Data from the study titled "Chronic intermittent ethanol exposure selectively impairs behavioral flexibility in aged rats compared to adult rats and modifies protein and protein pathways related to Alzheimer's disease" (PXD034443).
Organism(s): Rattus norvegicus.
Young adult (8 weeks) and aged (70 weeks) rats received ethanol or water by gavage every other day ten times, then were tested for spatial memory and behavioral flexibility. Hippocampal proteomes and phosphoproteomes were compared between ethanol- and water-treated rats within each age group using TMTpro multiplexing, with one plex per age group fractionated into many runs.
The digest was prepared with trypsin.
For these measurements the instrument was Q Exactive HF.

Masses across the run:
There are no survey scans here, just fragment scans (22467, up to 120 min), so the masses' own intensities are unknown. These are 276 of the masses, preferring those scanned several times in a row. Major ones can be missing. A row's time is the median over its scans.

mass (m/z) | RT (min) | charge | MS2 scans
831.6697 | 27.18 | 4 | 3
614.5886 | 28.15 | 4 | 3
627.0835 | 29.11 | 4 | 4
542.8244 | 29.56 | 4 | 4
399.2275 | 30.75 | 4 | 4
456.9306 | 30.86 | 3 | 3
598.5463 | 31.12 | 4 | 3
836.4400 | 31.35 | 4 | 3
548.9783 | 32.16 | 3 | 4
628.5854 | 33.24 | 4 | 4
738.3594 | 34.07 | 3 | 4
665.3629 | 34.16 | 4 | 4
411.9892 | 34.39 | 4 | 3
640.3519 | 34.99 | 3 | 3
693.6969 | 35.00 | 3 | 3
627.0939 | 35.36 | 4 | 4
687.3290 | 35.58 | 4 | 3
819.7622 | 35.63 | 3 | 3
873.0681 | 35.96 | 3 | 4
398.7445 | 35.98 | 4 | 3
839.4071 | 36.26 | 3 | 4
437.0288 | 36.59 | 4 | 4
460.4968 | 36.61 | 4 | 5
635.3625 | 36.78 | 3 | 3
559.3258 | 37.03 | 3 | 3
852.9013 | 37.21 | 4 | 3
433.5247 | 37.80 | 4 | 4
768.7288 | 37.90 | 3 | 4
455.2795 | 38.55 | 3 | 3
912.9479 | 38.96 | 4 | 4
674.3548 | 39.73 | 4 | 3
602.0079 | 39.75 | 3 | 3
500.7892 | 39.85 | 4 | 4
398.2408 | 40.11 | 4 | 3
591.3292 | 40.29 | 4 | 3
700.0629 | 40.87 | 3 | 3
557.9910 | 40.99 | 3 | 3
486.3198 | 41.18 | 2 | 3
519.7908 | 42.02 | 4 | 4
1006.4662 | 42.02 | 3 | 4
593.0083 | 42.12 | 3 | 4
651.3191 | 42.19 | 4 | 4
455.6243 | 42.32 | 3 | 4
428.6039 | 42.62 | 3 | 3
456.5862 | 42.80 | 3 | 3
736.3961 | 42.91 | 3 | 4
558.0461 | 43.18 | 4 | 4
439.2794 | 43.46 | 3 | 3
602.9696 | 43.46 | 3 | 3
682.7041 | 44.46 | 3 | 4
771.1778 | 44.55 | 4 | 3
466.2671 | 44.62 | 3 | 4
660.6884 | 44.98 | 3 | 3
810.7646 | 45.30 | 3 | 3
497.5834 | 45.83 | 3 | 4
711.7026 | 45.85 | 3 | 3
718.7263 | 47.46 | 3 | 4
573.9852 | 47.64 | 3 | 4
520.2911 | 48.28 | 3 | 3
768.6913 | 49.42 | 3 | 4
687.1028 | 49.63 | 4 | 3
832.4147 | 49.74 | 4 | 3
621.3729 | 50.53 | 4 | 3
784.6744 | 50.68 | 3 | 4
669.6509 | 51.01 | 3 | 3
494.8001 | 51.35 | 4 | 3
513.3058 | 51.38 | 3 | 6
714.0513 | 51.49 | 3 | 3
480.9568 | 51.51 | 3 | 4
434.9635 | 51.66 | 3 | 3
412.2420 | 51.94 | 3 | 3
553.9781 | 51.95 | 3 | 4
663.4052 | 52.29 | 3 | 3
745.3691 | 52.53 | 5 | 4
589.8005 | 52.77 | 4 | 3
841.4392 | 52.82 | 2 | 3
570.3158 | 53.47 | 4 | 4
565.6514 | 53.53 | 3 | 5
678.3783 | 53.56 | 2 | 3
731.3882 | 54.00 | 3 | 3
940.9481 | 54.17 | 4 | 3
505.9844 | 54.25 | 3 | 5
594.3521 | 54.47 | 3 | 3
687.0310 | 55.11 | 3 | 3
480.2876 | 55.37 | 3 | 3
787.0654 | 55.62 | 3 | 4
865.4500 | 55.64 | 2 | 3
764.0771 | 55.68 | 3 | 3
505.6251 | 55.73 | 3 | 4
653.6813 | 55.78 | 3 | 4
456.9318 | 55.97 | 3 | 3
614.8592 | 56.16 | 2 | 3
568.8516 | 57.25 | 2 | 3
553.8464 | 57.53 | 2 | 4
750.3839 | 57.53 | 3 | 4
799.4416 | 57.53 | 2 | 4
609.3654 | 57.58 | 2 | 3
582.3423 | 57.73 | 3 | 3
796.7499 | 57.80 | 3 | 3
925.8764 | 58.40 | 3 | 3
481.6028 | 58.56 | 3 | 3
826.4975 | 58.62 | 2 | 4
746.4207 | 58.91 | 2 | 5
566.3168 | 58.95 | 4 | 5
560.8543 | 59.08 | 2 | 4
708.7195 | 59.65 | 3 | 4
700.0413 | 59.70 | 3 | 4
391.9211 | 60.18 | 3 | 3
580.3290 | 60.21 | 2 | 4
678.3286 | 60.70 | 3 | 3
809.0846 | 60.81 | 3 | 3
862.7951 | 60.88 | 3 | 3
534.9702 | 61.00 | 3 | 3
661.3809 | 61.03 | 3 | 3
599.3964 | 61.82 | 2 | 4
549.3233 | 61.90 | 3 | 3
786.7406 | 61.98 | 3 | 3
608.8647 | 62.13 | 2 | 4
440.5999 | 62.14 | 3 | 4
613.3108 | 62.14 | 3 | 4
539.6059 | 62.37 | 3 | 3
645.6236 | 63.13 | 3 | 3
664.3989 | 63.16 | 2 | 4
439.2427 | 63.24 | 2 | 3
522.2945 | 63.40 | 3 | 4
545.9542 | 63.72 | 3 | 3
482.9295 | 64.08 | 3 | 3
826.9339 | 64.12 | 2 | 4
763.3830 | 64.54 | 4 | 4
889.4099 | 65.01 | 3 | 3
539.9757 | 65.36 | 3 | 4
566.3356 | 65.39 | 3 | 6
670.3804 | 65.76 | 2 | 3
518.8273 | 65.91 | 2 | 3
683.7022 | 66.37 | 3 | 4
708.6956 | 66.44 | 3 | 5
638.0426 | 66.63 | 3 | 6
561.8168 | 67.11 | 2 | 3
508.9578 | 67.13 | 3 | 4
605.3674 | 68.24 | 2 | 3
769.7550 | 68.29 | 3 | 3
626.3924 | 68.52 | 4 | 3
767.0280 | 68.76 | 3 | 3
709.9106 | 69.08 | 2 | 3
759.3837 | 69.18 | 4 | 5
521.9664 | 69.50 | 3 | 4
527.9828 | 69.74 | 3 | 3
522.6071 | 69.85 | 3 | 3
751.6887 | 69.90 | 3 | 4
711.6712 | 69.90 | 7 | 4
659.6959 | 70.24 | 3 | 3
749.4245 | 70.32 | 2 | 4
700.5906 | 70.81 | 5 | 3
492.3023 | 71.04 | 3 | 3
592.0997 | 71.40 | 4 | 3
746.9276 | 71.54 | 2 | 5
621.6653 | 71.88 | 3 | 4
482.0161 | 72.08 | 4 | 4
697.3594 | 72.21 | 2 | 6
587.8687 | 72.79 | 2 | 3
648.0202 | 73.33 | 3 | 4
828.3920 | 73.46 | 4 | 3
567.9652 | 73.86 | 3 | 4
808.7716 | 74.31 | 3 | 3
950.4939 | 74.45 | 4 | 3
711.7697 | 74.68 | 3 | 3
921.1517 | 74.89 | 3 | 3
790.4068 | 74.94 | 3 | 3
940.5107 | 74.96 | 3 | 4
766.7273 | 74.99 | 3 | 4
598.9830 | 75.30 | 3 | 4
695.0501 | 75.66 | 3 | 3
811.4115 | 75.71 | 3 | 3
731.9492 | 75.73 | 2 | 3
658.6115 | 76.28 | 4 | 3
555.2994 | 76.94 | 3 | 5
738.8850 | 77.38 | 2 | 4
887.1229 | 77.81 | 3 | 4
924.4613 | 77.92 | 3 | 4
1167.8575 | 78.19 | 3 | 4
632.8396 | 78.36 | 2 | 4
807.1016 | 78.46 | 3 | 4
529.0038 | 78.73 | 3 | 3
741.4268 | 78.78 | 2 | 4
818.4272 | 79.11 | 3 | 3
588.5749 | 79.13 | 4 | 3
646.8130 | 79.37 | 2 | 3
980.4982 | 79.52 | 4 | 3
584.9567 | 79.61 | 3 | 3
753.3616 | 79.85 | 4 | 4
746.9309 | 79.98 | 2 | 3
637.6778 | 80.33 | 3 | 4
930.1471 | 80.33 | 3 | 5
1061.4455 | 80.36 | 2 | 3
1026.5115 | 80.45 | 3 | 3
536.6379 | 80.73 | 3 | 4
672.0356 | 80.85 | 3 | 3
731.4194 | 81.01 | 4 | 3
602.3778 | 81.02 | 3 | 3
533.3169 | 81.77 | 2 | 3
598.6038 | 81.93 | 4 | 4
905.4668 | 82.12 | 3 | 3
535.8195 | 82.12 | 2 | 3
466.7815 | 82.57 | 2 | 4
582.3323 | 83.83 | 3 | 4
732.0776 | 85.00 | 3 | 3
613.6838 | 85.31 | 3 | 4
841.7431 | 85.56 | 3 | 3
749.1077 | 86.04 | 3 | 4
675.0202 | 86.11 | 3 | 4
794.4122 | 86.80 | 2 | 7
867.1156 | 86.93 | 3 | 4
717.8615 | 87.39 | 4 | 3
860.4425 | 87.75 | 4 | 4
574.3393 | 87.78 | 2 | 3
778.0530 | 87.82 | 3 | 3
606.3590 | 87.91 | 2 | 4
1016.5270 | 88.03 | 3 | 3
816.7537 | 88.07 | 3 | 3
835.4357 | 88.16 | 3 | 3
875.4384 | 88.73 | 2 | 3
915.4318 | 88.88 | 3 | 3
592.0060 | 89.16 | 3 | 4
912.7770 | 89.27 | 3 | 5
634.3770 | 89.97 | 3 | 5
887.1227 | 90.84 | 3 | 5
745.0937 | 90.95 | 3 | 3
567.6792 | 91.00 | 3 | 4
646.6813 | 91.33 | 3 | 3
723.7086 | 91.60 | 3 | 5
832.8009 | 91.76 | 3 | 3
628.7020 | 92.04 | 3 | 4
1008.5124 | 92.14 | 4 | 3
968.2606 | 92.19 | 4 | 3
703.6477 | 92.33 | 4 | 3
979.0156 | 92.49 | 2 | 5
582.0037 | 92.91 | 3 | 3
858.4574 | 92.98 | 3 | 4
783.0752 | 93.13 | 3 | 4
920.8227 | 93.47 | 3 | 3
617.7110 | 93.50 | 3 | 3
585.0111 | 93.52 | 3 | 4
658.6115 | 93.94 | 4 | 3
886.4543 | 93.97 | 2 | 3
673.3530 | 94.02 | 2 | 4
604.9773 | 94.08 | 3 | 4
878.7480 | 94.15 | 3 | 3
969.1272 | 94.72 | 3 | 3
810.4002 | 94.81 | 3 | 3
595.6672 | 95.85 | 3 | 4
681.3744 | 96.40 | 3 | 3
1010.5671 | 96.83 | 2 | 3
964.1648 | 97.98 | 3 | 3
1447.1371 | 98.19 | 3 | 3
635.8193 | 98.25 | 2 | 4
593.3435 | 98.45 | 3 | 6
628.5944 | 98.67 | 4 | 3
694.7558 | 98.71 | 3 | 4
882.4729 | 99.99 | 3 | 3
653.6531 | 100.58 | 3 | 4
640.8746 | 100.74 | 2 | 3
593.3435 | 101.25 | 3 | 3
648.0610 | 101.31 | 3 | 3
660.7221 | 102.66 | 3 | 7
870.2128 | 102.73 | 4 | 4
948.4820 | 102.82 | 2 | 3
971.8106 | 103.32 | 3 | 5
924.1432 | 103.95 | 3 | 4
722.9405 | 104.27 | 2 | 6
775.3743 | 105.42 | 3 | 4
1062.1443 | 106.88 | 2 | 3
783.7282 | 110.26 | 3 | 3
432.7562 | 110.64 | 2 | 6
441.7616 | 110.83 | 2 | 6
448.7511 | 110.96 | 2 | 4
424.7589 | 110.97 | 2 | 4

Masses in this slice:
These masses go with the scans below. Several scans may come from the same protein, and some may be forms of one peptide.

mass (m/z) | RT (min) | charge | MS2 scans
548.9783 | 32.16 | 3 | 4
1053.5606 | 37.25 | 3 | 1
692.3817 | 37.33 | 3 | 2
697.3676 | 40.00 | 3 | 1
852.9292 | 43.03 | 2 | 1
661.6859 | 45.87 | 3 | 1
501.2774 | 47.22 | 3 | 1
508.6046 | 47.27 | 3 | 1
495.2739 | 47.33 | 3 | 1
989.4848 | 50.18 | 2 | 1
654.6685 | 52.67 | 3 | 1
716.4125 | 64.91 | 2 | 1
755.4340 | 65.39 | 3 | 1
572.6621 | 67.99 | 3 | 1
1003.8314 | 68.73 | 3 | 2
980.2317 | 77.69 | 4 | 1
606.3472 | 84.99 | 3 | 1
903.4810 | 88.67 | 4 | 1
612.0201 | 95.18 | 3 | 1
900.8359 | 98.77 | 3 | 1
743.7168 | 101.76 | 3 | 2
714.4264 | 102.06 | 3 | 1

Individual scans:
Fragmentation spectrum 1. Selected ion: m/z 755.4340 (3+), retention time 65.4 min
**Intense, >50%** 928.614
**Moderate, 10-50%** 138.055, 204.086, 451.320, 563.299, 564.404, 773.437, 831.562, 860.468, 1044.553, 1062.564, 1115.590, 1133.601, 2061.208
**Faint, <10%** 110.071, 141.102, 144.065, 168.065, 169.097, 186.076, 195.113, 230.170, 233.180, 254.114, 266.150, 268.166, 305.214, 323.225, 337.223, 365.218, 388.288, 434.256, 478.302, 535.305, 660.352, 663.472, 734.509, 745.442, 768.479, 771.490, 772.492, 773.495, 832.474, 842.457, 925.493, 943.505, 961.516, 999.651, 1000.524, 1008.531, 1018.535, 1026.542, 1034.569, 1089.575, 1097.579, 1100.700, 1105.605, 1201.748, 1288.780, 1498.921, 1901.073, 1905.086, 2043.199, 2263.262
Ion assignments: 451.32 = y1+ | 564.40 = y2+ | 663.47 = y3+ | 734.51 = y4+ | 831.56 = y5+ | 928.61 = y6+ | 999.65 = y7+ | 1100.70 = y8+ | 1201.75 = y9+ | 1288.78 = y10+ | 1498.92 = y12+ | 434.26 = b1+ | 563.30 = b2+ | 660.35 = b3+ | 773.44 = b4+ | 860.47 = b5+ | 961.52 = b6+ | 1062.56 = b7+ | 1133.60 = b8+ | 842.46 = b5-H2O+ | 943.51 = b6-H2O+ | 1044.55 = b7-H2O+ | 1115.59 = b8-H2O+ | 535.31 = a2+ | 745.44 = a4+ | 832.47 = a5+ | 1034.57 = a7+ | 1105.61 = a8+ | 138.06 = oxonium HexNAc fragment | 144.07 = oxonium HexNAc fragment | 168.07 = oxonium HexNAc-2H2O | 186.08 = oxonium HexNAc-H2O | 204.09 = oxonium HexNAc | 2061.21 = Y0+ | 141.10 = int. AP-CO | 169.10 = int. AP | 195.11 = int. PP | 266.15 = int. APP | 268.17 = int. PAV | 365.22 = int. PPAV | 478.30 = int. PPAVI | 305.21 = cleaved tag
Candidates, best first:
  [TMTpro]-EEPLSTTAPPAVIK[TMTpro] + O-linked sugar of composition HexNAc1 (+203.079 Da) (site open) 90%
Protein: Protein bassoon (Bsn, O88778)

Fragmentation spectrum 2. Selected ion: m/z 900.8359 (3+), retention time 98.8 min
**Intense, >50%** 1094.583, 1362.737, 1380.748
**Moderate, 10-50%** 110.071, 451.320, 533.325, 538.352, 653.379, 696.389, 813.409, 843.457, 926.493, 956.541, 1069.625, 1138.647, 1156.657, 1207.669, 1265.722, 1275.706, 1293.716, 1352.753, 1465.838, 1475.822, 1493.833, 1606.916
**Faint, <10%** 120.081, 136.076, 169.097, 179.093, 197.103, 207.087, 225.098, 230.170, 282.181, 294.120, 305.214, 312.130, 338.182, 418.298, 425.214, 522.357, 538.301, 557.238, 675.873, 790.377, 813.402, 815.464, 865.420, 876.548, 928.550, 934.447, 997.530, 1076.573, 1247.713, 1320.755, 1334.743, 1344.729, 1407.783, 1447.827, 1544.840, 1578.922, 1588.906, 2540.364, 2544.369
Ion assignments: 451.32 = y1+ | 538.35 = y2+ | 653.38 = y3+ | 813.41 = y4+ | 926.49 = y5+ | 997.53 = y6+ | 1094.58 = y7+ | 1207.67 = y8+ | 1320.76 = y9+ | 1407.78 = y10+ | 1544.84 = y11+ | 418.30 = b1+ | 533.33 = b2+ | 696.39 = b3+ | 843.46 = b4+ | 956.54 = b5+ | 1069.63 = b6+ | 1156.66 = b7+ | 1293.72 = b8+ | 1380.75 = b9+ | 1493.83 = b10+ | 1606.92 = b11+ | 1076.57 = y7-H2O+ | 1138.65 = b7-H2O+ | 1275.71 = b8-H2O+ | 1362.74 = b9-H2O+ | 1475.82 = b10-H2O+ | 1588.91 = b11-H2O+ | 815.46 = a4+ | 928.55 = a5+ | 1265.72 = a8+ | 1352.75 = a9+ | 1465.84 = a10+ | 1578.92 = a11+ | 169.10 = int. PA | 197.10 = int. SH-CO | 207.09 = int. SH-H2O | 225.10 = int. SH | 282.18 = int. LPA | 294.12 = int. SHS-H2O | 312.13 = int. SHS | 338.18 = int. LSH | 425.21 = int. LSHS | 557.24 = int. PALC[Carbamidomethyl]D | 110.07 = imm H | 120.08 = imm F | 136.08 = imm Y | 305.21 = cleaved tag
Candidates, best first:
  [TMTpro]-LDYFLLSHSLLPALC[Carbamidomethyl]DSK[TMTpro] 99%
Protein: DNA repair nuclease/redox regulator APEX1 (Apex1, P43138)

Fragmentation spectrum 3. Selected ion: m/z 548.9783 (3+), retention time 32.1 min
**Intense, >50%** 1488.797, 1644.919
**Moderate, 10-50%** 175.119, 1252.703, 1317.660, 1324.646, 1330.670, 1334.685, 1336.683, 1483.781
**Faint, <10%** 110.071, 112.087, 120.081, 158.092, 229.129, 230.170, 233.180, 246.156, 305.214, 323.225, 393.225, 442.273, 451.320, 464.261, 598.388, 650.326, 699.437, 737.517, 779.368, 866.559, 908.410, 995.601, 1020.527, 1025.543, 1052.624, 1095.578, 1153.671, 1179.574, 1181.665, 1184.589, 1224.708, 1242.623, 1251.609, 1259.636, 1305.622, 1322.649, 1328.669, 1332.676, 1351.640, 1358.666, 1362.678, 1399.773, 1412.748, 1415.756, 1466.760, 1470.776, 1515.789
Ion assignments: 175.12 = y1+ | 246.16 = y2+ | 393.23 = y3+ | 464.26 = y4+ | 650.33 = y6+ | 779.37 = y7+ | 908.41 = y8+ | 737.52 = b1+ | 866.56 = b2+ | 995.60 = b3+ | 1052.62 = b4+ | 1181.67 = b5+ | 1252.70 = b6+ | 1399.77 = b7+ | 158.09 = y1-NH3+ | 229.13 = y2-NH3+ | 1153.67 = a5+ | 1224.71 = a6+ | 1644.92 = parent+ | 112.09 = imm R-NH3 | 120.08 = imm F | 305.21 = cleaved tag
Candidates, best first:
  [TMTpro]-K[TMTpro]EEGEAFAR 99%
Protein: Ras-related protein Rab-2A (Rab2a, P05712)

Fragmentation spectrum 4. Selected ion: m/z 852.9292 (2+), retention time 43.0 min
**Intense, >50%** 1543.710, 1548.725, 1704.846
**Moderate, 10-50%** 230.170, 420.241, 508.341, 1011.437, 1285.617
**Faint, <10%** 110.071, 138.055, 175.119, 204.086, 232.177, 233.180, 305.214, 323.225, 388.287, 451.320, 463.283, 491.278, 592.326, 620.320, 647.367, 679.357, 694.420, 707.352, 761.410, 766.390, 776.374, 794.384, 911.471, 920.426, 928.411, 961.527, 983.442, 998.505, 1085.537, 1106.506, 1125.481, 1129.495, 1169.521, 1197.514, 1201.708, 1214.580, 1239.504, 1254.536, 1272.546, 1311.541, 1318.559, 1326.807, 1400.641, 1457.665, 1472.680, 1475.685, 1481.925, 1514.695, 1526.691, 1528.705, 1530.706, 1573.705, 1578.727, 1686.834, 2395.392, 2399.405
Ion assignments: 451.32 = y1+ | 508.34 = y2+ | 694.42 = y3+ | 911.47 = y5+ | 998.51 = y6+ | 1085.54 = y7+ | 1214.58 = y8+ | 1285.62 = y9+ | 420.24 = b1+ | 491.28 = b2+ | 620.32 = b3+ | 707.35 = b4+ | 794.38 = b5+ | 1011.44 = b7+ | 1197.51 = b8+ | 1254.54 = b9+ | 776.37 = b5-H2O+ | 463.28 = a2+ | 592.33 = a3+ | 679.36 = a4+ | 766.39 = a5+ | 983.44 = a7+ | 1169.52 = a8+ | 1704.85 = parent+ | 305.21 = cleaved tag
Candidates, best first:
  [TMTpro]-DAESSGC[Carbamidomethyl]WGK[TMTpro] 99%
Protein: Catenin delta 2 (Ctnnd2, F1M787)

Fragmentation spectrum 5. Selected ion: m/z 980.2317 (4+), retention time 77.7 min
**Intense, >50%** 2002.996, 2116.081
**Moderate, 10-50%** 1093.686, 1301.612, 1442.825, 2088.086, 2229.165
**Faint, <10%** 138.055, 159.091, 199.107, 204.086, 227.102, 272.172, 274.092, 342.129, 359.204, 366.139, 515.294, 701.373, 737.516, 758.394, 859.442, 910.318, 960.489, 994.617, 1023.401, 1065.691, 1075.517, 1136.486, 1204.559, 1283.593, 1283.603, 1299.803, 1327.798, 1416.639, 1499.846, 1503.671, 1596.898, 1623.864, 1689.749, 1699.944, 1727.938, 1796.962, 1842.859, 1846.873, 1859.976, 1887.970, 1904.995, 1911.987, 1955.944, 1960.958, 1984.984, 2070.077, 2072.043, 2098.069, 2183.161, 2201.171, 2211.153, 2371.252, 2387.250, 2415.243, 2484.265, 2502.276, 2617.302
Ion assignments: 272.17 = y2+ | 359.20 = y3+ | 515.29 = y5+ | 701.37 = y6+ | 758.39 = y7+ | 859.44 = y8+ | 960.49 = y9+ | 1075.52 = y10+ | 1204.56 = y11+ | 1301.61 = y12+ | 1416.64 = y13+ | 1503.67 = y14+ | 1689.75 = y15+ | 737.52 = b1+ | 994.62 = b3+ | 1093.69 = b4+ | 1327.80 = b6+ | 1442.83 = b7+ | 1499.85 = b8+ | 1596.90 = b9+ | 1727.94 = b10+ | 1887.97 = b11+ | 2003.00 = b12+ | 2116.08 = b13+ | 2229.17 = b14+ | 2415.24 = b15+ | 2502.28 = b16+ | 2617.30 = b17+ | 1283.60 = y12-H2O+ | 1984.98 = b12-H2O+ | 2098.07 = b13-H2O+ | 2211.15 = b14-H2O+ | 2484.27 = b16-H2O+ | 1065.69 = a4+ | 1299.80 = a6+ | 1699.94 = a10+ | 1859.98 = a11+ | 2088.09 = a13+ | 2201.17 = a14+ | 2387.25 = a15+ | 199.11 = int. PE-CO | 227.10 = int. PE | 342.13 = int. DPE | 159.09 = imm W
Candidates, best first:
  [TMTpro]-K[TMTpro]QEVPHDGPMC[Carbamidomethyl]DLLWSDPEDTTGWGVSPR 99%
Protein: Serine/threonine-protein phosphatase 4 catalytic subunit (Ppp4c, Q5BJ92)

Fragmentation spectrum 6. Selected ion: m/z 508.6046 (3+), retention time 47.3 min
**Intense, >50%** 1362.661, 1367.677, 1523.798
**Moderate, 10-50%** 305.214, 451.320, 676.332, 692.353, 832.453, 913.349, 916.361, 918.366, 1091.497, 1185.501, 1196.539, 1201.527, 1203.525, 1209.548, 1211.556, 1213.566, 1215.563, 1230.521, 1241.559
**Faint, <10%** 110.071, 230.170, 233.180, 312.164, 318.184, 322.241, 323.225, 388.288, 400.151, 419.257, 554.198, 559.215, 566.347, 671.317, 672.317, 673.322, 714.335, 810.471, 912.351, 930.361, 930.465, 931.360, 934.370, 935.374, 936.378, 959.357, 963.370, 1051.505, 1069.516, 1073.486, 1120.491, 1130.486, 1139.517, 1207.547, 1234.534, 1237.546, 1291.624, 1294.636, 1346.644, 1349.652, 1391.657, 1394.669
Ion assignments: 451.32 = y1+ | 566.35 = y2+ | 810.47 = y4+ | 419.26 = b1+ | 714.34 = b4+ | 1073.49 = b7+ | 1523.80 = parent+ | 305.21 = cleaved tag
Candidates, best first:
  [TMTpro]-NASDMIDK[TMTpro] and a sodium ion in place of a proton (+21.982 Da), position not fixed by the fragments 30%
  another sequence or form 70%
Protein: ATP synthase F(1) complex subunit gamma, mitochondrial (Atp5f1c, P35435), if the peptide is right

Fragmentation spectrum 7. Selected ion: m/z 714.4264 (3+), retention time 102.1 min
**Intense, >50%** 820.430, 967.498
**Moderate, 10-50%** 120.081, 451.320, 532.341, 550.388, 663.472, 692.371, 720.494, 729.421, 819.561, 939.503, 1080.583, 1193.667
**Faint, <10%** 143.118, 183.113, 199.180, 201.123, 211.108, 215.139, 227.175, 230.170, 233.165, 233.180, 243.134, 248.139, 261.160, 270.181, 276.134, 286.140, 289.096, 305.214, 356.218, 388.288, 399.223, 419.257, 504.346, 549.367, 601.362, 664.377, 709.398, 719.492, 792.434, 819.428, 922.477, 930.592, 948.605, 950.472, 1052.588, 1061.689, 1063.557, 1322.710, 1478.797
Ion assignments: 451.32 = y1+ | 550.39 = y2+ | 663.47 = y3+ | 720.49 = y4+ | 819.56 = y5+ | 948.61 = y6+ | 1061.69 = y7+ | 419.26 = b1+ | 532.34 = b2+ | 692.37 = b3+ | 820.43 = b4+ | 967.50 = b5+ | 1080.58 = b6+ | 1193.67 = b7+ | 1322.71 = b8+ | 1478.80 = b10+ | 930.59 = y6-H2O+ | 950.47 = b5-NH3+ | 1063.56 = b6-NH3+ | 504.35 = a2+ | 664.38 = a3+ | 792.43 = a4+ | 939.50 = a5+ | 1052.59 = a6+ | 199.18 = int. LL-CO | 215.14 = int. LE-CO | 227.18 = int. LL | 233.17 = int. FL-CO | 243.13 = int. LE | 248.14 = int. QF-CO | 261.16 = int. FL | 270.18 = int. VGI | 276.13 = int. QF | 286.14 = int. EVG | 289.10 = int. C[Carbamidomethyl]Q | 356.22 = int. LLE | 399.22 = int. LEVG | 120.08 = imm F | 305.21 = cleaved tag
Candidates, best first:
  [TMTpro]-NIC[Carbamidomethyl]QFLLEVGIVK[TMTpro] 99%
Protein: Eukaryotic translation initiation factor 1B (Eif1b, B5DFN1)

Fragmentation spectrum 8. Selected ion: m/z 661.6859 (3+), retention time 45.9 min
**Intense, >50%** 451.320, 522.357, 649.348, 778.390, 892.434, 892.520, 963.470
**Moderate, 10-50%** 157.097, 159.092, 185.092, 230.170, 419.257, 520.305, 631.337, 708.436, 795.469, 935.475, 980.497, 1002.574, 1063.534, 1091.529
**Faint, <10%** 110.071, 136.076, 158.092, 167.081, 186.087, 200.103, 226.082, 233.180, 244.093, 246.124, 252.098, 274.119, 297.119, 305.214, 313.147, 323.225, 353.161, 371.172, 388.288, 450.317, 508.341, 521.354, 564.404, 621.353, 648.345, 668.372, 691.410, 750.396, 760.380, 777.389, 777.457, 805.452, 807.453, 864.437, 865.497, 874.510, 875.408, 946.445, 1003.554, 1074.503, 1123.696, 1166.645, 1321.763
Ion assignments: 451.32 = y1+ | 522.36 = y2+ | 708.44 = y3+ | 795.47 = y4+ | 892.52 = y5+ | 419.26 = b1+ | 520.31 = b2+ | 649.35 = b3+ | 778.39 = b4+ | 892.43 = b5+ | 963.47 = b6+ | 1091.53 = b7+ | 691.41 = y3-NH3+ | 777.46 = y4-H2O+ | 874.51 = y5-H2O+ | 1002.57 = y6-H2O+ | 1003.55 = y6-NH3+ | 631.34 = b3-H2O+ | 760.38 = b4-H2O+ | 875.41 = b5-NH3+ | 946.45 = b6-NH3+ | 1074.50 = b7-NH3+ | 621.35 = a3+ | 750.40 = a4+ | 864.44 = a5+ | 935.48 = a6+ | 1063.53 = a7+ | 157.10 = int. PS-CO | 158.09 = int. NA-CO | 167.08 = int. PS-H2O | 185.09 = int. PS | 186.09 = int. NA | 200.10 = int. AQ | 226.08 = int. EN-H2O | 244.09 = int. EN | 246.12 = int. SW-CO | 274.12 = int. SW | 353.16 = int. PSW-H2O | 371.17 = int. PSW | 159.09 = imm W | 305.21 = cleaved tag
Candidates, best first:
  [TMTpro]-NTEENAQPSWAK[TMTpro] 99%
Protein: Membrane-bound glycerophospholipid O-acyltransferase 2 (Mboat2, Q3T1J2)

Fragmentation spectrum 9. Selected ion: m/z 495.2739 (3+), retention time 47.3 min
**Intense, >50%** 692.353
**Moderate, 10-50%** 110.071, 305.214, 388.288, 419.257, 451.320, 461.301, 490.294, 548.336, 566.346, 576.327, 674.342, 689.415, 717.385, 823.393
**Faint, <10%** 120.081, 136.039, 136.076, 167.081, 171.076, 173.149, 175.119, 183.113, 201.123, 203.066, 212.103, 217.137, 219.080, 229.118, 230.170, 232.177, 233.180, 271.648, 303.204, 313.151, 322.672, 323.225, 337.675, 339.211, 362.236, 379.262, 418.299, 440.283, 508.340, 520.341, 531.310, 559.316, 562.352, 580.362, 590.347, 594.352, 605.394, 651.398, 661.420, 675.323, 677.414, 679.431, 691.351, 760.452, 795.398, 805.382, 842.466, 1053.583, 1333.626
Ion assignments: 451.32 = y1+ | 548.34 = y2+ | 661.42 = y3+ | 419.26 = b1+ | 490.29 = b2+ | 692.35 = b4+ | 823.39 = b5+ | 531.31 = y2-NH3+ | 559.32 = b3-H2O+ | 674.34 = b4-H2O+ | 675.32 = b4-NH3+ | 805.38 = b5-H2O+ | 795.40 = a5+ | 203.07 = int. SD | 305.21 = cleaved tag
Candidates, best first:
  [TMTpro]-NASDMID[Dehydrated]K[TMTpro] 85%
  another sequence or form 15%
Protein: ATP synthase F(1) complex subunit gamma, mitochondrial (Atp5f1c, P35435)

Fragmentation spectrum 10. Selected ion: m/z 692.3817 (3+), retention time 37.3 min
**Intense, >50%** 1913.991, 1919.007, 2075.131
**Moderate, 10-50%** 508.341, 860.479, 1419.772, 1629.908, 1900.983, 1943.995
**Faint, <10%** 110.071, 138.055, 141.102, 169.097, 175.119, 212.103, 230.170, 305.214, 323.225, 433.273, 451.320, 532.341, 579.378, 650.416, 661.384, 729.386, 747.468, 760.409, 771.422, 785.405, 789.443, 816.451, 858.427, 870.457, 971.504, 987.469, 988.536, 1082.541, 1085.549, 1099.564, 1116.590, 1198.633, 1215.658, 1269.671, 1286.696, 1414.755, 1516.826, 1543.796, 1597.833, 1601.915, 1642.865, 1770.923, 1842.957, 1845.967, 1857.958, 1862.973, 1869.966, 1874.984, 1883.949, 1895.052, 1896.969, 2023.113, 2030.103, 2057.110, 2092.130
Ion assignments: 175.12 = y1+ | 816.45 = y7+ | 988.54 = y9+ | 1116.59 = y10+ | 1215.66 = y11+ | 1286.70 = y12+ | 1414.76 = y13+ | 1543.80 = y14+ | 1642.87 = y15+ | 433.27 = b1+ | 532.34 = b2+ | 661.38 = b3+ | 789.44 = b4+ | 860.48 = b5+ | 870.46 = y8-NH3+ | 971.50 = y9-NH3+ | 1099.56 = y10-NH3+ | 1198.63 = y11-NH3+ | 1269.67 = y12-NH3+ | 2075.13 = parent+ | 212.10 = int. GGP | 305.21 = cleaved tag
Candidates, best first:
  [TMTpro]-QVEQAVQTAPYR[Methyl]GGPR 80%
  another sequence or form 20%
Protein: Protein bassoon (Bsn, O88778), if the peptide is right

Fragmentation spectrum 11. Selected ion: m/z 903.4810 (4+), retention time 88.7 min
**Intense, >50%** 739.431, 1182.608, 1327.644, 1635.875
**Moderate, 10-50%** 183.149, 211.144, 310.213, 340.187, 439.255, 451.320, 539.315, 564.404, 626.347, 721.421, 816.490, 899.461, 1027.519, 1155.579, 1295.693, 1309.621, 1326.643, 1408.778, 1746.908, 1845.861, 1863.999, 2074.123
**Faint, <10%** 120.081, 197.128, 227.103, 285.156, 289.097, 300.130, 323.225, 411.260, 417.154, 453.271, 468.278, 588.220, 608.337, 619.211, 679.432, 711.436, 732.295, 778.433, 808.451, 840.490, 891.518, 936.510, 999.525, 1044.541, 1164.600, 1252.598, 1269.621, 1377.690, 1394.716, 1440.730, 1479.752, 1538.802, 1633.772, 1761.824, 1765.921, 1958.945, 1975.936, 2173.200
Ion assignments: 451.32 = y1+ | 564.40 = y2+ | 679.43 = y3+ | 816.49 = y4+ | 1182.61 = y8+ | 1295.69 = y9+ | 1408.78 = y10+ | 468.28 = b1+ | 539.32 = b2+ | 626.35 = b3+ | 739.43 = b4+ | 899.46 = b5+ | 1027.52 = b6+ | 1155.58 = b7+ | 1269.62 = b8+ | 1326.64 = b9+ | 1538.80 = b11+ | 1164.60 = y8-H2O+ | 608.34 = b3-H2O+ | 721.42 = b4-H2O+ | 1252.60 = b8-NH3+ | 1309.62 = b9-NH3+ | 711.44 = a4+ | 999.53 = a6+ | 183.15 = int. PI-CO | 197.13 = int. VP | 211.14 = int. PI | 227.10 = int. EP | 285.16 = int. NGI | 289.10 = int. C[Carbamidomethyl]Q | 300.13 = int. QNG | 310.21 = int. IVP | 340.19 = int. PEI | 417.15 = int. C[Carbamidomethyl]QQ | 439.26 = int. PIVE | 453.27 = int. PEIL | 619.21 = int. PD[Dehydrated]GDHD
Candidates, best first:
  [TMTpro]-YASIC[Carbamidomethyl]QQNGIVPIVEPEILPD[Dehydrated]GDHDLK[TMTpro] 45%
  [TMTpro]-YASIC[Carbamidomethyl]QQNGIVPIVEPEILPDGD[Dehydrated]HDLK[TMTpro] 40%
Protein: Fructose-bisphosphate aldolase A (Aldoa, P05065) (or a close relative)

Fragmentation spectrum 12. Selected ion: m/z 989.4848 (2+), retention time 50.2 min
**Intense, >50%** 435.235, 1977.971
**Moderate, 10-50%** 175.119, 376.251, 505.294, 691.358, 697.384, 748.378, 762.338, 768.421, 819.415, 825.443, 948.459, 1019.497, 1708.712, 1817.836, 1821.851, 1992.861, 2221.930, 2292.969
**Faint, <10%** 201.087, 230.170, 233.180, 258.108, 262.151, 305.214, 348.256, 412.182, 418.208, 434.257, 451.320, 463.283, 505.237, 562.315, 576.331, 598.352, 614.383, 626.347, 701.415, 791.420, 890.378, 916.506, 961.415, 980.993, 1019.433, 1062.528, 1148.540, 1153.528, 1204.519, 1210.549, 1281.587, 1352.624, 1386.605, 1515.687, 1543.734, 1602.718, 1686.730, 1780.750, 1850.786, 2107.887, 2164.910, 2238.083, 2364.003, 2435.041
Ion assignments: 175.12 = y1+ | 435.24 = y3+ | 1153.53 = y10+ | 1210.55 = y11+ | 1281.59 = y12+ | 1352.62 = y13+ | 1515.69 = y14+ | 1602.72 = y15+ | 376.25 = b1+ | 463.28 = b2+ | 626.35 = b3+ | 697.38 = b4+ | 768.42 = b5+ | 825.44 = b6+ | 1543.73 = b13+ | 418.21 = y3-NH3+ | 348.26 = a1+ | 598.35 = a3+ | 1977.97 = parent+ | 305.21 = cleaved tag
Candidates, best first:
  [TMTpro]-ASYAAGPASNYADPYR 99%
Protein: Catenin delta 2 (Ctnnd2, F1M787)

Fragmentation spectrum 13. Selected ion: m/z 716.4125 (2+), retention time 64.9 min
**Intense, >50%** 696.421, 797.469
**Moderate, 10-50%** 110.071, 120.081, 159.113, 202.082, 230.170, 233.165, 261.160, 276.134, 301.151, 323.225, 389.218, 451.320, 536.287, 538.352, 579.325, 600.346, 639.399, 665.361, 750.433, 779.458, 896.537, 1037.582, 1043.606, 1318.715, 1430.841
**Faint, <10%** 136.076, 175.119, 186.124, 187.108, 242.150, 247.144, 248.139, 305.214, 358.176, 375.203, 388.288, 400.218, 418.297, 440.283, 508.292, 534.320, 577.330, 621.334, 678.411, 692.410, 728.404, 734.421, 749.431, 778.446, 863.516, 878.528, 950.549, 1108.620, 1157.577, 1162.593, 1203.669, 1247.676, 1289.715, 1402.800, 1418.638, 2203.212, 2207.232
Ion assignments: 451.32 = y1+ | 538.35 = y2+ | 639.40 = y3+ | 696.42 = y4+ | 797.47 = y5+ | 896.54 = y6+ | 1043.61 = y7+ | 261.16 = b2+ | 389.22 = b3+ | 536.29 = b4+ | 678.41 = y4-H2O+ | 779.46 = y5-H2O+ | 878.53 = y6-H2O+ | 577.33 = y8-H2O++ | 233.17 = a2+ | 508.29 = a4+ | 242.15 = int. LQ | 247.14 = int. FV | 248.14 = int. QF-CO | 276.13 = int. QF | 375.20 = int. QFV | 120.08 = imm F | 305.21 = cleaved tag
Candidates, best first:
  FLQFVTGTSK[TMTpro] 99%
Protein: E3 ubiquitin-protein ligase HUWE1 (Huwe1, P51593)

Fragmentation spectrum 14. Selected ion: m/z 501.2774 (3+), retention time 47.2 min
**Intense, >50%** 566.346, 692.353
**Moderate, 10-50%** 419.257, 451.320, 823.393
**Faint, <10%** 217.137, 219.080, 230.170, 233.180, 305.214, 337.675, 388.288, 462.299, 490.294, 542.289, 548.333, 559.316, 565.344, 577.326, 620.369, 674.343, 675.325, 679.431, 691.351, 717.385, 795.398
Against scan 9, the neutral mass is about 18.01 Da heavier. The peaks in common include that scan's b1+, b2+, b4+, b5+ and y1+. Moved by the same mass: that scan's y2+ to 566.35, y3+ to 679.43.
Ion assignments: 451.32 = y1+ | 566.35 = y2+ | 679.43 = y3+ | 542.29 = y7++ | 419.26 = b1+ | 490.29 = b2+ | 577.33 = b3+ | 692.35 = b4+ | 823.39 = b5+ | 548.33 = y2-H2O+ | 559.32 = b3-H2O+ | 674.34 = b4-H2O+ | 675.33 = b4-NH3+ | 462.30 = a2+ | 795.40 = a5+ | 305.21 = cleaved tag
Candidates, best first:
  [TMTpro]-NASDMIDK[TMTpro] 99%
Protein: ATP synthase F(1) complex subunit gamma, mitochondrial (Atp5f1c, P35435)

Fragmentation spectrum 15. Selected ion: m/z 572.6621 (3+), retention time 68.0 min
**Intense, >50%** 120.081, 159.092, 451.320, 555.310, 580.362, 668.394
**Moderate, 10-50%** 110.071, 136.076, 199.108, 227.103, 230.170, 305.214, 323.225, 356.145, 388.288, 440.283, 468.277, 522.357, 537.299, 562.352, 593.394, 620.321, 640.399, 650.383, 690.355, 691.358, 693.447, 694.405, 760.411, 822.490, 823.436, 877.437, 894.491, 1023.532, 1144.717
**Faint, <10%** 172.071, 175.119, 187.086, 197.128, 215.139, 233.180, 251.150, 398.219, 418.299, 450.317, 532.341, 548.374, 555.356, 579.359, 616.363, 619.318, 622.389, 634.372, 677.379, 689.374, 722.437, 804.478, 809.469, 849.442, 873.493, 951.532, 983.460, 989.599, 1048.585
Ion assignments: 451.32 = y1+ | 580.36 = y2+ | 693.45 = y3+ | 822.49 = y4+ | 951.53 = y5+ | 1048.59 = y6+ | 468.28 = b1+ | 555.31 = b2+ | 668.39 = b3+ | 894.49 = b5+ | 1023.53 = b6+ | 562.35 = y2-H2O+ | 804.48 = y4-H2O+ | 537.30 = b2-H2O+ | 650.38 = b3-H2O+ | 440.28 = a1+ | 640.40 = a3+ | 199.11 = int. PE-CO | 227.10 = int. PE | 356.15 = int. PEE | 136.08 = imm Y | 305.21 = cleaved tag
Candidates, best first:
  [TMTpro]-YSIPEELEK[TMTpro] 99%
Protein: a variant or close relative of Protocadherin gamma-C3 (Pcdhgc3, I6LBX8)

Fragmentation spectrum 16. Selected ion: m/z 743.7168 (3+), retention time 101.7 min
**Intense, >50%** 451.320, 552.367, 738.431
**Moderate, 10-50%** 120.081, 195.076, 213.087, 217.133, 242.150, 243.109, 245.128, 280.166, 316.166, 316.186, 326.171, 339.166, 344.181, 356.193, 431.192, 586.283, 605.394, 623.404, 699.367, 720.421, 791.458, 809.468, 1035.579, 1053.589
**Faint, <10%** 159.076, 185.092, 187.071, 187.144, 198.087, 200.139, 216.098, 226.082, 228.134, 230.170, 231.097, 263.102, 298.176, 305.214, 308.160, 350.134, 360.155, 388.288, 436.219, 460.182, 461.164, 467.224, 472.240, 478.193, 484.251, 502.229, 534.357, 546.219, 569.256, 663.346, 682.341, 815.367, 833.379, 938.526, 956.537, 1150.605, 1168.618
Ion assignments: 451.32 = y1+ | 552.37 = y2+ | 623.40 = y3+ | 738.43 = y4+ | 809.47 = y5+ | 956.54 = y6+ | 1053.59 = y7+ | 1168.62 = y8+ | 231.10 = b2+ | 344.18 = b3+ | 472.24 = b4+ | 586.28 = b5+ | 699.37 = b6+ | 534.36 = y2-H2O+ | 605.39 = y3-H2O+ | 720.42 = y4-H2O+ | 791.46 = y5-H2O+ | 938.53 = y6-H2O+ | 1035.58 = y7-H2O+ | 1150.61 = y8-H2O+ | 213.09 = b2-H2O+ | 326.17 = b3-H2O+ | 569.26 = b5-NH3+ | 682.34 = b6-NH3+ | 316.19 = a3+ | 159.08 = int. AD-CO | 187.07 = int. AD | 198.09 = int. QS-H2O | 200.14 = int. NL-CO | 216.10 = int. QS | 217.13 = int. PF-CO | 228.13 = int. NL | 242.15 = int. IQ | 243.11 = int. QN | 245.13 = int. PF | 263.10 = int. FD | 316.17 = int. PFA | 350.13 = int. SFD | 356.19 = int. IQN | 360.16 = int. FDP | 431.19 = int. DPFA | 478.19 = int. QSFD | 484.25 = int. QNLQ | 502.23 = int. PFADA | 120.08 = imm F | 305.21 = cleaved tag
Candidates, best first:
  [Acetyl]-STIQNLQSFDPFADATK[TMTpro] 99%
Protein: Eukaryotic translation initiation factor 1B (Eif1b, B5DFN1)

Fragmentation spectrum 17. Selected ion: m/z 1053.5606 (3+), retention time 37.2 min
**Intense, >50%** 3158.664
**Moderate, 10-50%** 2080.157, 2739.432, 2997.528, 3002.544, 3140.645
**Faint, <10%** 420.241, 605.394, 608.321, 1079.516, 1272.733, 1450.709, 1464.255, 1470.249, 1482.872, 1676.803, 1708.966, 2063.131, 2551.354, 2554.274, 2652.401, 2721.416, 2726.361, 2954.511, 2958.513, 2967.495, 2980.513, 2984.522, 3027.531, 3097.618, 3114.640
Ion assignments: 605.39 = y3+ | 1272.73 = y11+ | 1482.87 = y13+ | 1708.97 = y15+ | 2080.16 = y18+ | 2551.35 = y23+ | 2652.40 = y24+ | 2739.43 = y25+ | 420.24 = b1+ | 608.32 = b3+ | 1079.52 = b8+ | 1450.71 = b11+ | 1676.80 = b13+ | 2554.27 = b23+ | 2063.13 = y18-NH3+ | 2721.42 = y25-H2O+ | 3158.66 = parent+
Candidates, best first:
  [TMTpro]-DSTPTASDSQRPEPLGPGGVSGRPGK[TMTpro] 90%
Protein: Protein bassoon (Bsn, O88778)

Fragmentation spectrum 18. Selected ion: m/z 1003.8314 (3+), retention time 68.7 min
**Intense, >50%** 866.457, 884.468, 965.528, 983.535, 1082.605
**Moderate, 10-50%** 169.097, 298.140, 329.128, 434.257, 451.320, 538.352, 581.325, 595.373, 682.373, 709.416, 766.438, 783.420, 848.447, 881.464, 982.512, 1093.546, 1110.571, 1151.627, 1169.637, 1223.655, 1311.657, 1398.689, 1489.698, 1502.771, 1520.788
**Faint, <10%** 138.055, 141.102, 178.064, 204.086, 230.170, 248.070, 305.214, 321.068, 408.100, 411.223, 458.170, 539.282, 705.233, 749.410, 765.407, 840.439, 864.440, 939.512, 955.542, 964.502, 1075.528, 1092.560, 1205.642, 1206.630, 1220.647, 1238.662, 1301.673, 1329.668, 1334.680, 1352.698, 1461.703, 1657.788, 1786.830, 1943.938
Ion assignments: 451.32 = y1+ | 538.35 = y2+ | 595.37 = y3+ | 709.42 = y4+ | 766.44 = y5+ | 881.46 = y6+ | 982.51 = y7+ | 1110.57 = y8+ | 1223.66 = y9+ | 1352.70 = y10+ | 1520.79 = y12+ | 434.26 = b1+ | 581.33 = b2+ | 682.37 = b3+ | 783.42 = b4+ | 884.47 = b5+ | 983.54 = b6+ | 1082.61 = b7+ | 1169.64 = b8+ | 1329.67 = b9+ | 1489.70 = b10+ | 1657.79 = b12+ | 1786.83 = b13+ | 749.41 = y5-NH3+ | 864.44 = y6-NH3+ | 964.50 = y7-H2O+ | 1092.56 = y8-H2O+ | 1093.55 = y8-NH3+ | 1205.64 = y9-H2O+ | 1206.63 = y9-NH3+ | 1334.68 = y10-H2O+ | 1502.77 = y12-H2O+ | 765.41 = b4-H2O+ | 866.46 = b5-H2O+ | 965.53 = b6-H2O+ | 1151.63 = b8-H2O+ | 1311.66 = b9-H2O+ | 955.54 = a6+ | 1301.67 = a9+ | 1461.70 = a10+ | 141.10 = int. PA-CO | 169.10 = int. PA | 248.07 = int. SC[Carbamidomethyl] | 298.14 = int. PAE | 321.07 = int. C[Carbamidomethyl]C[Carbamidomethyl] | 329.13 = int. C[Carbamidomethyl]PA | 408.10 = int. SC[Carbamidomethyl]C[Carbamidomethyl] | 411.22 = int. PAEL | 458.17 = int. C[Carbamidomethyl]PAE | 539.28 = int. PAELQ | 305.21 = cleaved tag
Candidates, best first:
  [TMTpro]-EFTTTVVSC[Carbamidomethyl]C[Carbamidomethyl]PAELQTDGNGSK[TMTpro] 99%
Protein: Alanyl-tRNA editing protein Aarsd1 (Aarsd1, Q5XI97)

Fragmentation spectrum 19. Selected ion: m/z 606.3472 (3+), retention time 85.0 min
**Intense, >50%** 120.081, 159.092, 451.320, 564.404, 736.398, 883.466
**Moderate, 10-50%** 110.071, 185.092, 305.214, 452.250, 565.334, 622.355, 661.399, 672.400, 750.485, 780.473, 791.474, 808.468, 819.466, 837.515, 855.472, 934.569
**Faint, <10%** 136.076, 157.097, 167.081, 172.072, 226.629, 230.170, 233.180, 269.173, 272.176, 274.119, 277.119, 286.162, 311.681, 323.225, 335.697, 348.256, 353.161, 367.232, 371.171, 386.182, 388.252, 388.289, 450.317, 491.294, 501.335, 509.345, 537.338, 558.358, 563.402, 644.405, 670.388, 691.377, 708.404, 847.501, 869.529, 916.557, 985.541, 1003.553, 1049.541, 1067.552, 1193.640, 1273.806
Ion assignments: 451.32 = y1+ | 564.40 = y2+ | 750.49 = y3+ | 837.52 = y4+ | 934.57 = y5+ | 452.25 = b1+ | 565.33 = b2+ | 622.36 = b3+ | 736.40 = b4+ | 883.47 = b5+ | 1067.55 = b7+ | 367.23 = y3-NH3++ | 916.56 = y5-H2O+ | 501.34 = b2-CH4SO+ | 558.36 = b3-CH4SO+ | 672.40 = b4-CH4SO+ | 819.47 = b5-CH4SO+ | 1003.55 = b7-CH4SO+ | 1049.54 = b7-H2O+ | 537.34 = a2+ | 708.40 = a4+ | 855.47 = a5+ | 157.10 = int. PS-CO | 167.08 = int. PS-H2O | 172.07 = int. GN | 185.09 = int. PS | 274.12 = int. SW | 353.16 = int. PSW-H2O | 371.17 = int. PSW | 120.08 = imm F | 159.09 = imm W | 305.21 = cleaved tag
Candidates, best first:
  [TMTpro]-M[Oxidation]IGNFPSWLK[TMTpro] 99%
Protein: Protein TANC2 (Tanc2, F1LTE0)

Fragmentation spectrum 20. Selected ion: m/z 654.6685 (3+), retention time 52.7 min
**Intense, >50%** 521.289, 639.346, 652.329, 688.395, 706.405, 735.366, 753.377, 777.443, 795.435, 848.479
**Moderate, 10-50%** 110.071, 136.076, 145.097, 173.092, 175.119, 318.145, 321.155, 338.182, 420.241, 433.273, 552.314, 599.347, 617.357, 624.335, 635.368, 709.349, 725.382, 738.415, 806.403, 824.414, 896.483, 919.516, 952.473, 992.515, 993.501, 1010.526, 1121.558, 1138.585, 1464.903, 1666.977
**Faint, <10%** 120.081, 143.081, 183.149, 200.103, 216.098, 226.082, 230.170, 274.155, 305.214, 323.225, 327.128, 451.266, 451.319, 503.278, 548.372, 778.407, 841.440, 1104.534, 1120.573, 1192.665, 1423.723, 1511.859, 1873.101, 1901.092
Ion assignments: 175.12 = y1+ | 338.18 = y2+ | 451.27 = y3+ | 552.31 = y4+ | 639.35 = y5+ | 738.42 = y6+ | 795.44 = y7+ | 896.48 = y8+ | 1010.53 = y9+ | 1138.59 = y10+ | 420.24 = b1+ | 521.29 = b2+ | 652.33 = b3+ | 753.38 = b4+ | 824.41 = b5+ | 952.47 = b6+ | 321.16 = y2-NH3+ | 778.41 = y7-NH3+ | 992.52 = y9-H2O+ | 993.50 = y9-NH3+ | 1120.57 = y10-H2O+ | 1121.56 = y10-NH3+ | 503.28 = b2-H2O+ | 735.37 = b4-H2O+ | 806.40 = b5-H2O+ | 624.34 = a3+ | 725.38 = a4+ | 145.10 = int. TA-CO | 173.09 = int. TA | 200.10 = int. AQ | 216.10 = int. NT | 136.08 = imm Y | 305.21 = cleaved tag
Candidates, best first:
  [TMTpro]-DTMTAQNTGVSTLYR 99%
Protein: Catenin delta 2 (Ctnnd2, F1M787)

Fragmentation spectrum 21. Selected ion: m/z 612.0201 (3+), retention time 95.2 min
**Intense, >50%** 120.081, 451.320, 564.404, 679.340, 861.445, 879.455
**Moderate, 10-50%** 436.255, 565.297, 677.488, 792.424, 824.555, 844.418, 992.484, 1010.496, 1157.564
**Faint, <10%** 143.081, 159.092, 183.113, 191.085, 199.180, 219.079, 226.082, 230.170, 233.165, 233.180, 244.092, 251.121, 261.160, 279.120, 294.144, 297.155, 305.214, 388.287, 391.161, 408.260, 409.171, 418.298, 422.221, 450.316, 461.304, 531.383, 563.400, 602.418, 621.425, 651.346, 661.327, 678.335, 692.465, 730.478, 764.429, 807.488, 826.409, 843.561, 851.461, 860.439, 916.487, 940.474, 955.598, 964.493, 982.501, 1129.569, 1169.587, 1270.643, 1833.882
Ion assignments: 451.32 = y1+ | 564.40 = y2+ | 677.49 = y3+ | 824.56 = y4+ | 955.60 = y5+ | 436.26 = b1+ | 565.30 = b2+ | 679.34 = b3+ | 792.42 = b4+ | 879.46 = b5+ | 1010.50 = b6+ | 1157.56 = b7+ | 1270.64 = b8+ | 661.33 = b3-H2O+ | 861.45 = b5-H2O+ | 992.48 = b6-H2O+ | 408.26 = a1+ | 651.35 = a3+ | 764.43 = a4+ | 851.46 = a5+ | 982.50 = a6+ | 1129.57 = a7+ | 191.09 = int. SM-CO | 219.08 = int. SM | 226.08 = int. EN-H2O | 233.17 = int. FL-CO | 244.09 = int. EN | 261.16 = int. FL | 120.08 = imm F | 305.21 = cleaved tag
Candidates, best first:
  [TMTpro]-MENLSMFLIK[TMTpro] 99%
Protein: Protein TANC2 (Tanc2, F1LTE0)
Probably co-isolated: [TMTpro]-IIAQLWDAGIK[TMTpro], 3+, precursor 612.71. Ions: 531.38 = b2+ | 602.42 = b3+ | 621.43 = y3+ | 692.47 = y4+ | 730.48 = b4+ | 807.49 = y5+ | 843.56 = b5+

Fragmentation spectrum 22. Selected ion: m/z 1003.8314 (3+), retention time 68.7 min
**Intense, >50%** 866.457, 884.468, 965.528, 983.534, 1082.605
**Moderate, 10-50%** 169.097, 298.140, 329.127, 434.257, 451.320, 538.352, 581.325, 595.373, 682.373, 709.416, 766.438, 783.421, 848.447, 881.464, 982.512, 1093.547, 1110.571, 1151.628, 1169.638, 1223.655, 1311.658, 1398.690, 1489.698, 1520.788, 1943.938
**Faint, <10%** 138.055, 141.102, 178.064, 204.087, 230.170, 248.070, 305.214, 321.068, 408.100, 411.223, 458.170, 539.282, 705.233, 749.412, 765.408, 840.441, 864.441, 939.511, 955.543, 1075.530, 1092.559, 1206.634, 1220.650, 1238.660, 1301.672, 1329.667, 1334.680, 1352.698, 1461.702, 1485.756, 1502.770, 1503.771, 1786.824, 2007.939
Same precursor as scan 18 and at about the same time. Recurring here: that scan's y4+, y5+, y6+, y7+, y8+, y9+, y10+ and y12+.
Ion assignments: 451.32 = y1+ | 538.35 = y2+ | 595.37 = y3+ | 709.42 = y4+ | 766.44 = y5+ | 881.46 = y6+ | 982.51 = y7+ | 1110.57 = y8+ | 1223.66 = y9+ | 1352.70 = y10+ | 1520.79 = y12+ | 434.26 = b1+ | 581.33 = b2+ | 682.37 = b3+ | 783.42 = b4+ | 884.47 = b5+ | 983.53 = b6+ | 1082.61 = b7+ | 1169.64 = b8+ | 1329.67 = b9+ | 1489.70 = b10+ | 1786.82 = b13+ | 749.41 = y5-NH3+ | 864.44 = y6-NH3+ | 1092.56 = y8-H2O+ | 1093.55 = y8-NH3+ | 1206.63 = y9-NH3+ | 1334.68 = y10-H2O+ | 1502.77 = y12-H2O+ | 1503.77 = y12-NH3+ | 765.41 = b4-H2O+ | 866.46 = b5-H2O+ | 965.53 = b6-H2O+ | 1151.63 = b8-H2O+ | 1311.66 = b9-H2O+ | 955.54 = a6+ | 1301.67 = a9+ | 1461.70 = a10+ | 141.10 = int. PA-CO | 169.10 = int. PA | 248.07 = int. SC[Carbamidomethyl] | 298.14 = int. PAE | 321.07 = int. C[Carbamidomethyl]C[Carbamidomethyl] | 329.13 = int. C[Carbamidomethyl]PA | 408.10 = int. SC[Carbamidomethyl]C[Carbamidomethyl] | 411.22 = int. PAEL | 458.17 = int. C[Carbamidomethyl]PAE | 539.28 = int. PAELQ | 305.21 = cleaved tag
Candidates, best first:
  [TMTpro]-EFTTTVVSC[Carbamidomethyl]C[Carbamidomethyl]PAELQTDGNGSK[TMTpro] 99%
Protein: Alanyl-tRNA editing protein Aarsd1 (Aarsd1, Q5XI97)

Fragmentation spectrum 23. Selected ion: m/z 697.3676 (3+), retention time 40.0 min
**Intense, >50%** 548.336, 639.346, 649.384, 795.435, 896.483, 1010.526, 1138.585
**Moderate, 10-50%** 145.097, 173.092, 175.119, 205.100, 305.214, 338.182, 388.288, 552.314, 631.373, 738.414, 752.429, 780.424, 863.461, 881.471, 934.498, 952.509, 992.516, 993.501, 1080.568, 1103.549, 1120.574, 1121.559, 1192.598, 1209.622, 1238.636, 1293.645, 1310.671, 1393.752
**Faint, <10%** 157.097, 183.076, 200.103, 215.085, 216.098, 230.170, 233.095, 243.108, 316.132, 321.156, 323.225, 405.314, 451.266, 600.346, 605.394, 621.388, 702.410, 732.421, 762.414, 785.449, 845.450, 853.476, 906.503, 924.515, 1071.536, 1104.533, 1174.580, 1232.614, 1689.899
Against scan 20, the neutral mass is about 128.10 Da heavier. Shared peaks include that scan's y3+, y4+, y5+, y6+, y7+, y8+, y9+ and y10+. Shifted by that mass: that scan's b1+ to 548.34 (b2+ here), b2+ to 649.38 (b3+ here), b3+ to 780.42 (b4+ here), b4+ to 881.47 (b5+ here), b5+ to 952.51 (b6+ here).
Ion assignments: 175.12 = y1+ | 338.18 = y2+ | 451.27 = y3+ | 552.31 = y4+ | 639.35 = y5+ | 738.41 = y6+ | 795.44 = y7+ | 896.48 = y8+ | 1010.53 = y9+ | 1138.59 = y10+ | 1209.62 = y11+ | 1310.67 = y12+ | 548.34 = b2+ | 649.38 = b3+ | 780.42 = b4+ | 881.47 = b5+ | 952.51 = b6+ | 1080.57 = b7+ | 321.16 = y2-NH3+ | 992.52 = y9-H2O+ | 993.50 = y9-NH3+ | 1120.57 = y10-H2O+ | 1121.56 = y10-NH3+ | 1192.60 = y11-NH3+ | 1293.65 = y12-NH3+ | 631.37 = b3-H2O+ | 762.41 = b4-H2O+ | 863.46 = b5-H2O+ | 934.50 = b6-H2O+ | 405.31 = a1+ | 621.39 = a3+ | 752.43 = a4+ | 853.48 = a5+ | 924.52 = a6+ | 145.10 = int. TA-CO | 157.10 = int. GV | 173.09 = int. TA | 200.10 = int. AQ | 205.10 = int. TM-CO | 215.09 = int. TM-H2O | 216.10 = int. NT | 233.10 = int. TM | 243.11 = int. QN | 305.21 = cleaved tag
Candidates, best first:
  K[TMTpro]DTMTAQNTGVSTLYR 99%
Protein: Catenin delta 2 (Ctnnd2, F1M787)

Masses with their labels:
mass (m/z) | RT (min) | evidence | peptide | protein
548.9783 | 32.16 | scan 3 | [TMTpro]-K[TMTpro]EEGEAFAR | Rab2a
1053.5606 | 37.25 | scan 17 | [TMTpro]-DSTPTASDSQRPEPLGPGGVSGRPGK[TMTpro] | Bsn
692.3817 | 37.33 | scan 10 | [TMTpro]-QVEQAVQTAPYR[Methyl]GGPR (uncertain) | Bsn, if the peptide is right
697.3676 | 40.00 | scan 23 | K[TMTpro]DTMTAQNTGVSTLYR | Ctnnd2
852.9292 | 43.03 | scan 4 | [TMTpro]-DAESSGC[Carbamidomethyl]WGK[TMTpro] | Ctnnd2
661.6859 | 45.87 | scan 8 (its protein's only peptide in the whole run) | [TMTpro]-NTEENAQPSWAK[TMTpro] | Mboat2 (rests on one peptide)
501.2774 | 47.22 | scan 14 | [TMTpro]-NASDMIDK[TMTpro] | Atp5f1c
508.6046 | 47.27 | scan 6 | [TMTpro]-NASDMIDK[TMTpro] with a sodium ion in place of a proton (+21.982 Da) (unlocalised) (only a guess) | Atp5f1c, if the peptide is right
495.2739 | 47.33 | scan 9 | [TMTpro]-NASDMID[Dehydrated]K[TMTpro] | Atp5f1c
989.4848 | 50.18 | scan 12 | [TMTpro]-ASYAAGPASNYADPYR | Ctnnd2
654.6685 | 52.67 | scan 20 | [TMTpro]-DTMTAQNTGVSTLYR | Ctnnd2
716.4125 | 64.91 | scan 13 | FLQFVTGTSK[TMTpro] | Huwe1
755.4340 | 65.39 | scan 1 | [TMTpro]-EEPLSTTAPPAVIK[TMTpro] with O-linked sugar of composition HexNAc1 (+203.079 Da) (unlocalised) | Bsn
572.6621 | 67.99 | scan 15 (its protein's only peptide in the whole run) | [TMTpro]-YSIPEELEK[TMTpro] | a variant or close relative of Pcdhgc3 (rests on one peptide)
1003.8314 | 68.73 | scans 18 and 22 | [TMTpro]-EFTTTVVSC[Carbamidomethyl]C[Carbamidomethyl]PAELQTDGNGSK[TMTpro] | Aarsd1
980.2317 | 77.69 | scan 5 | [TMTpro]-K[TMTpro]QEVPHDGPMC[Carbamidomethyl]DLLWSDPEDTTGWGVSPR | Ppp4c
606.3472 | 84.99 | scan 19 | [TMTpro]-M[Oxidation]IGNFPSWLK[TMTpro] | Tanc2
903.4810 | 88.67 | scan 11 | [TMTpro]-YASIC[Carbamidomethyl]QQNGIVPIVEPEILPD[Dehydrated]GDHDLK[TMTpro] (site uncertain) | Aldoa (or a close relative)
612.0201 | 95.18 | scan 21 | [TMTpro]-MENLSMFLIK[TMTpro] | Tanc2
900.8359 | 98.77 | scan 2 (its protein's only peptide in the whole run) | [TMTpro]-LDYFLLSHSLLPALC[Carbamidomethyl]DSK[TMTpro] | Apex1 (rests on one peptide)
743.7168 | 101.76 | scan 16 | [Acetyl]-STIQNLQSFDPFADATK[TMTpro] | Eif1b
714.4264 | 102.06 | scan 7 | [TMTpro]-NIC[Carbamidomethyl]QFLLEVGIVK[TMTpro] | Eif1b

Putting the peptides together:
- Scans 1 and 17: 2 peptides of Protein bassoon (Bsn, O88778). These scans cover residues 2301-2314 and 3237-3262 of its 3938 residues. Scan 10 may belong here too.
- Scans 4, 12, 20 and 23: 4 peptides of Catenin delta 2 (Ctnnd2, F1M787). These scans cover residues 486-501, 799-808 and 1132-1147 of its 1247 residues.
- Scans 7 and 16: 2 peptides of Eukaryotic translation initiation factor 1B (Eif1b, B5DFN1). These scans cover residues 2-18 and 92-104 of its 113 residues.
- Scans 19 and 21: 2 peptides of Protein TANC2 (Tanc2, F1LTE0). These scans cover residues 565-574 and 745-754 of its 1992 residues.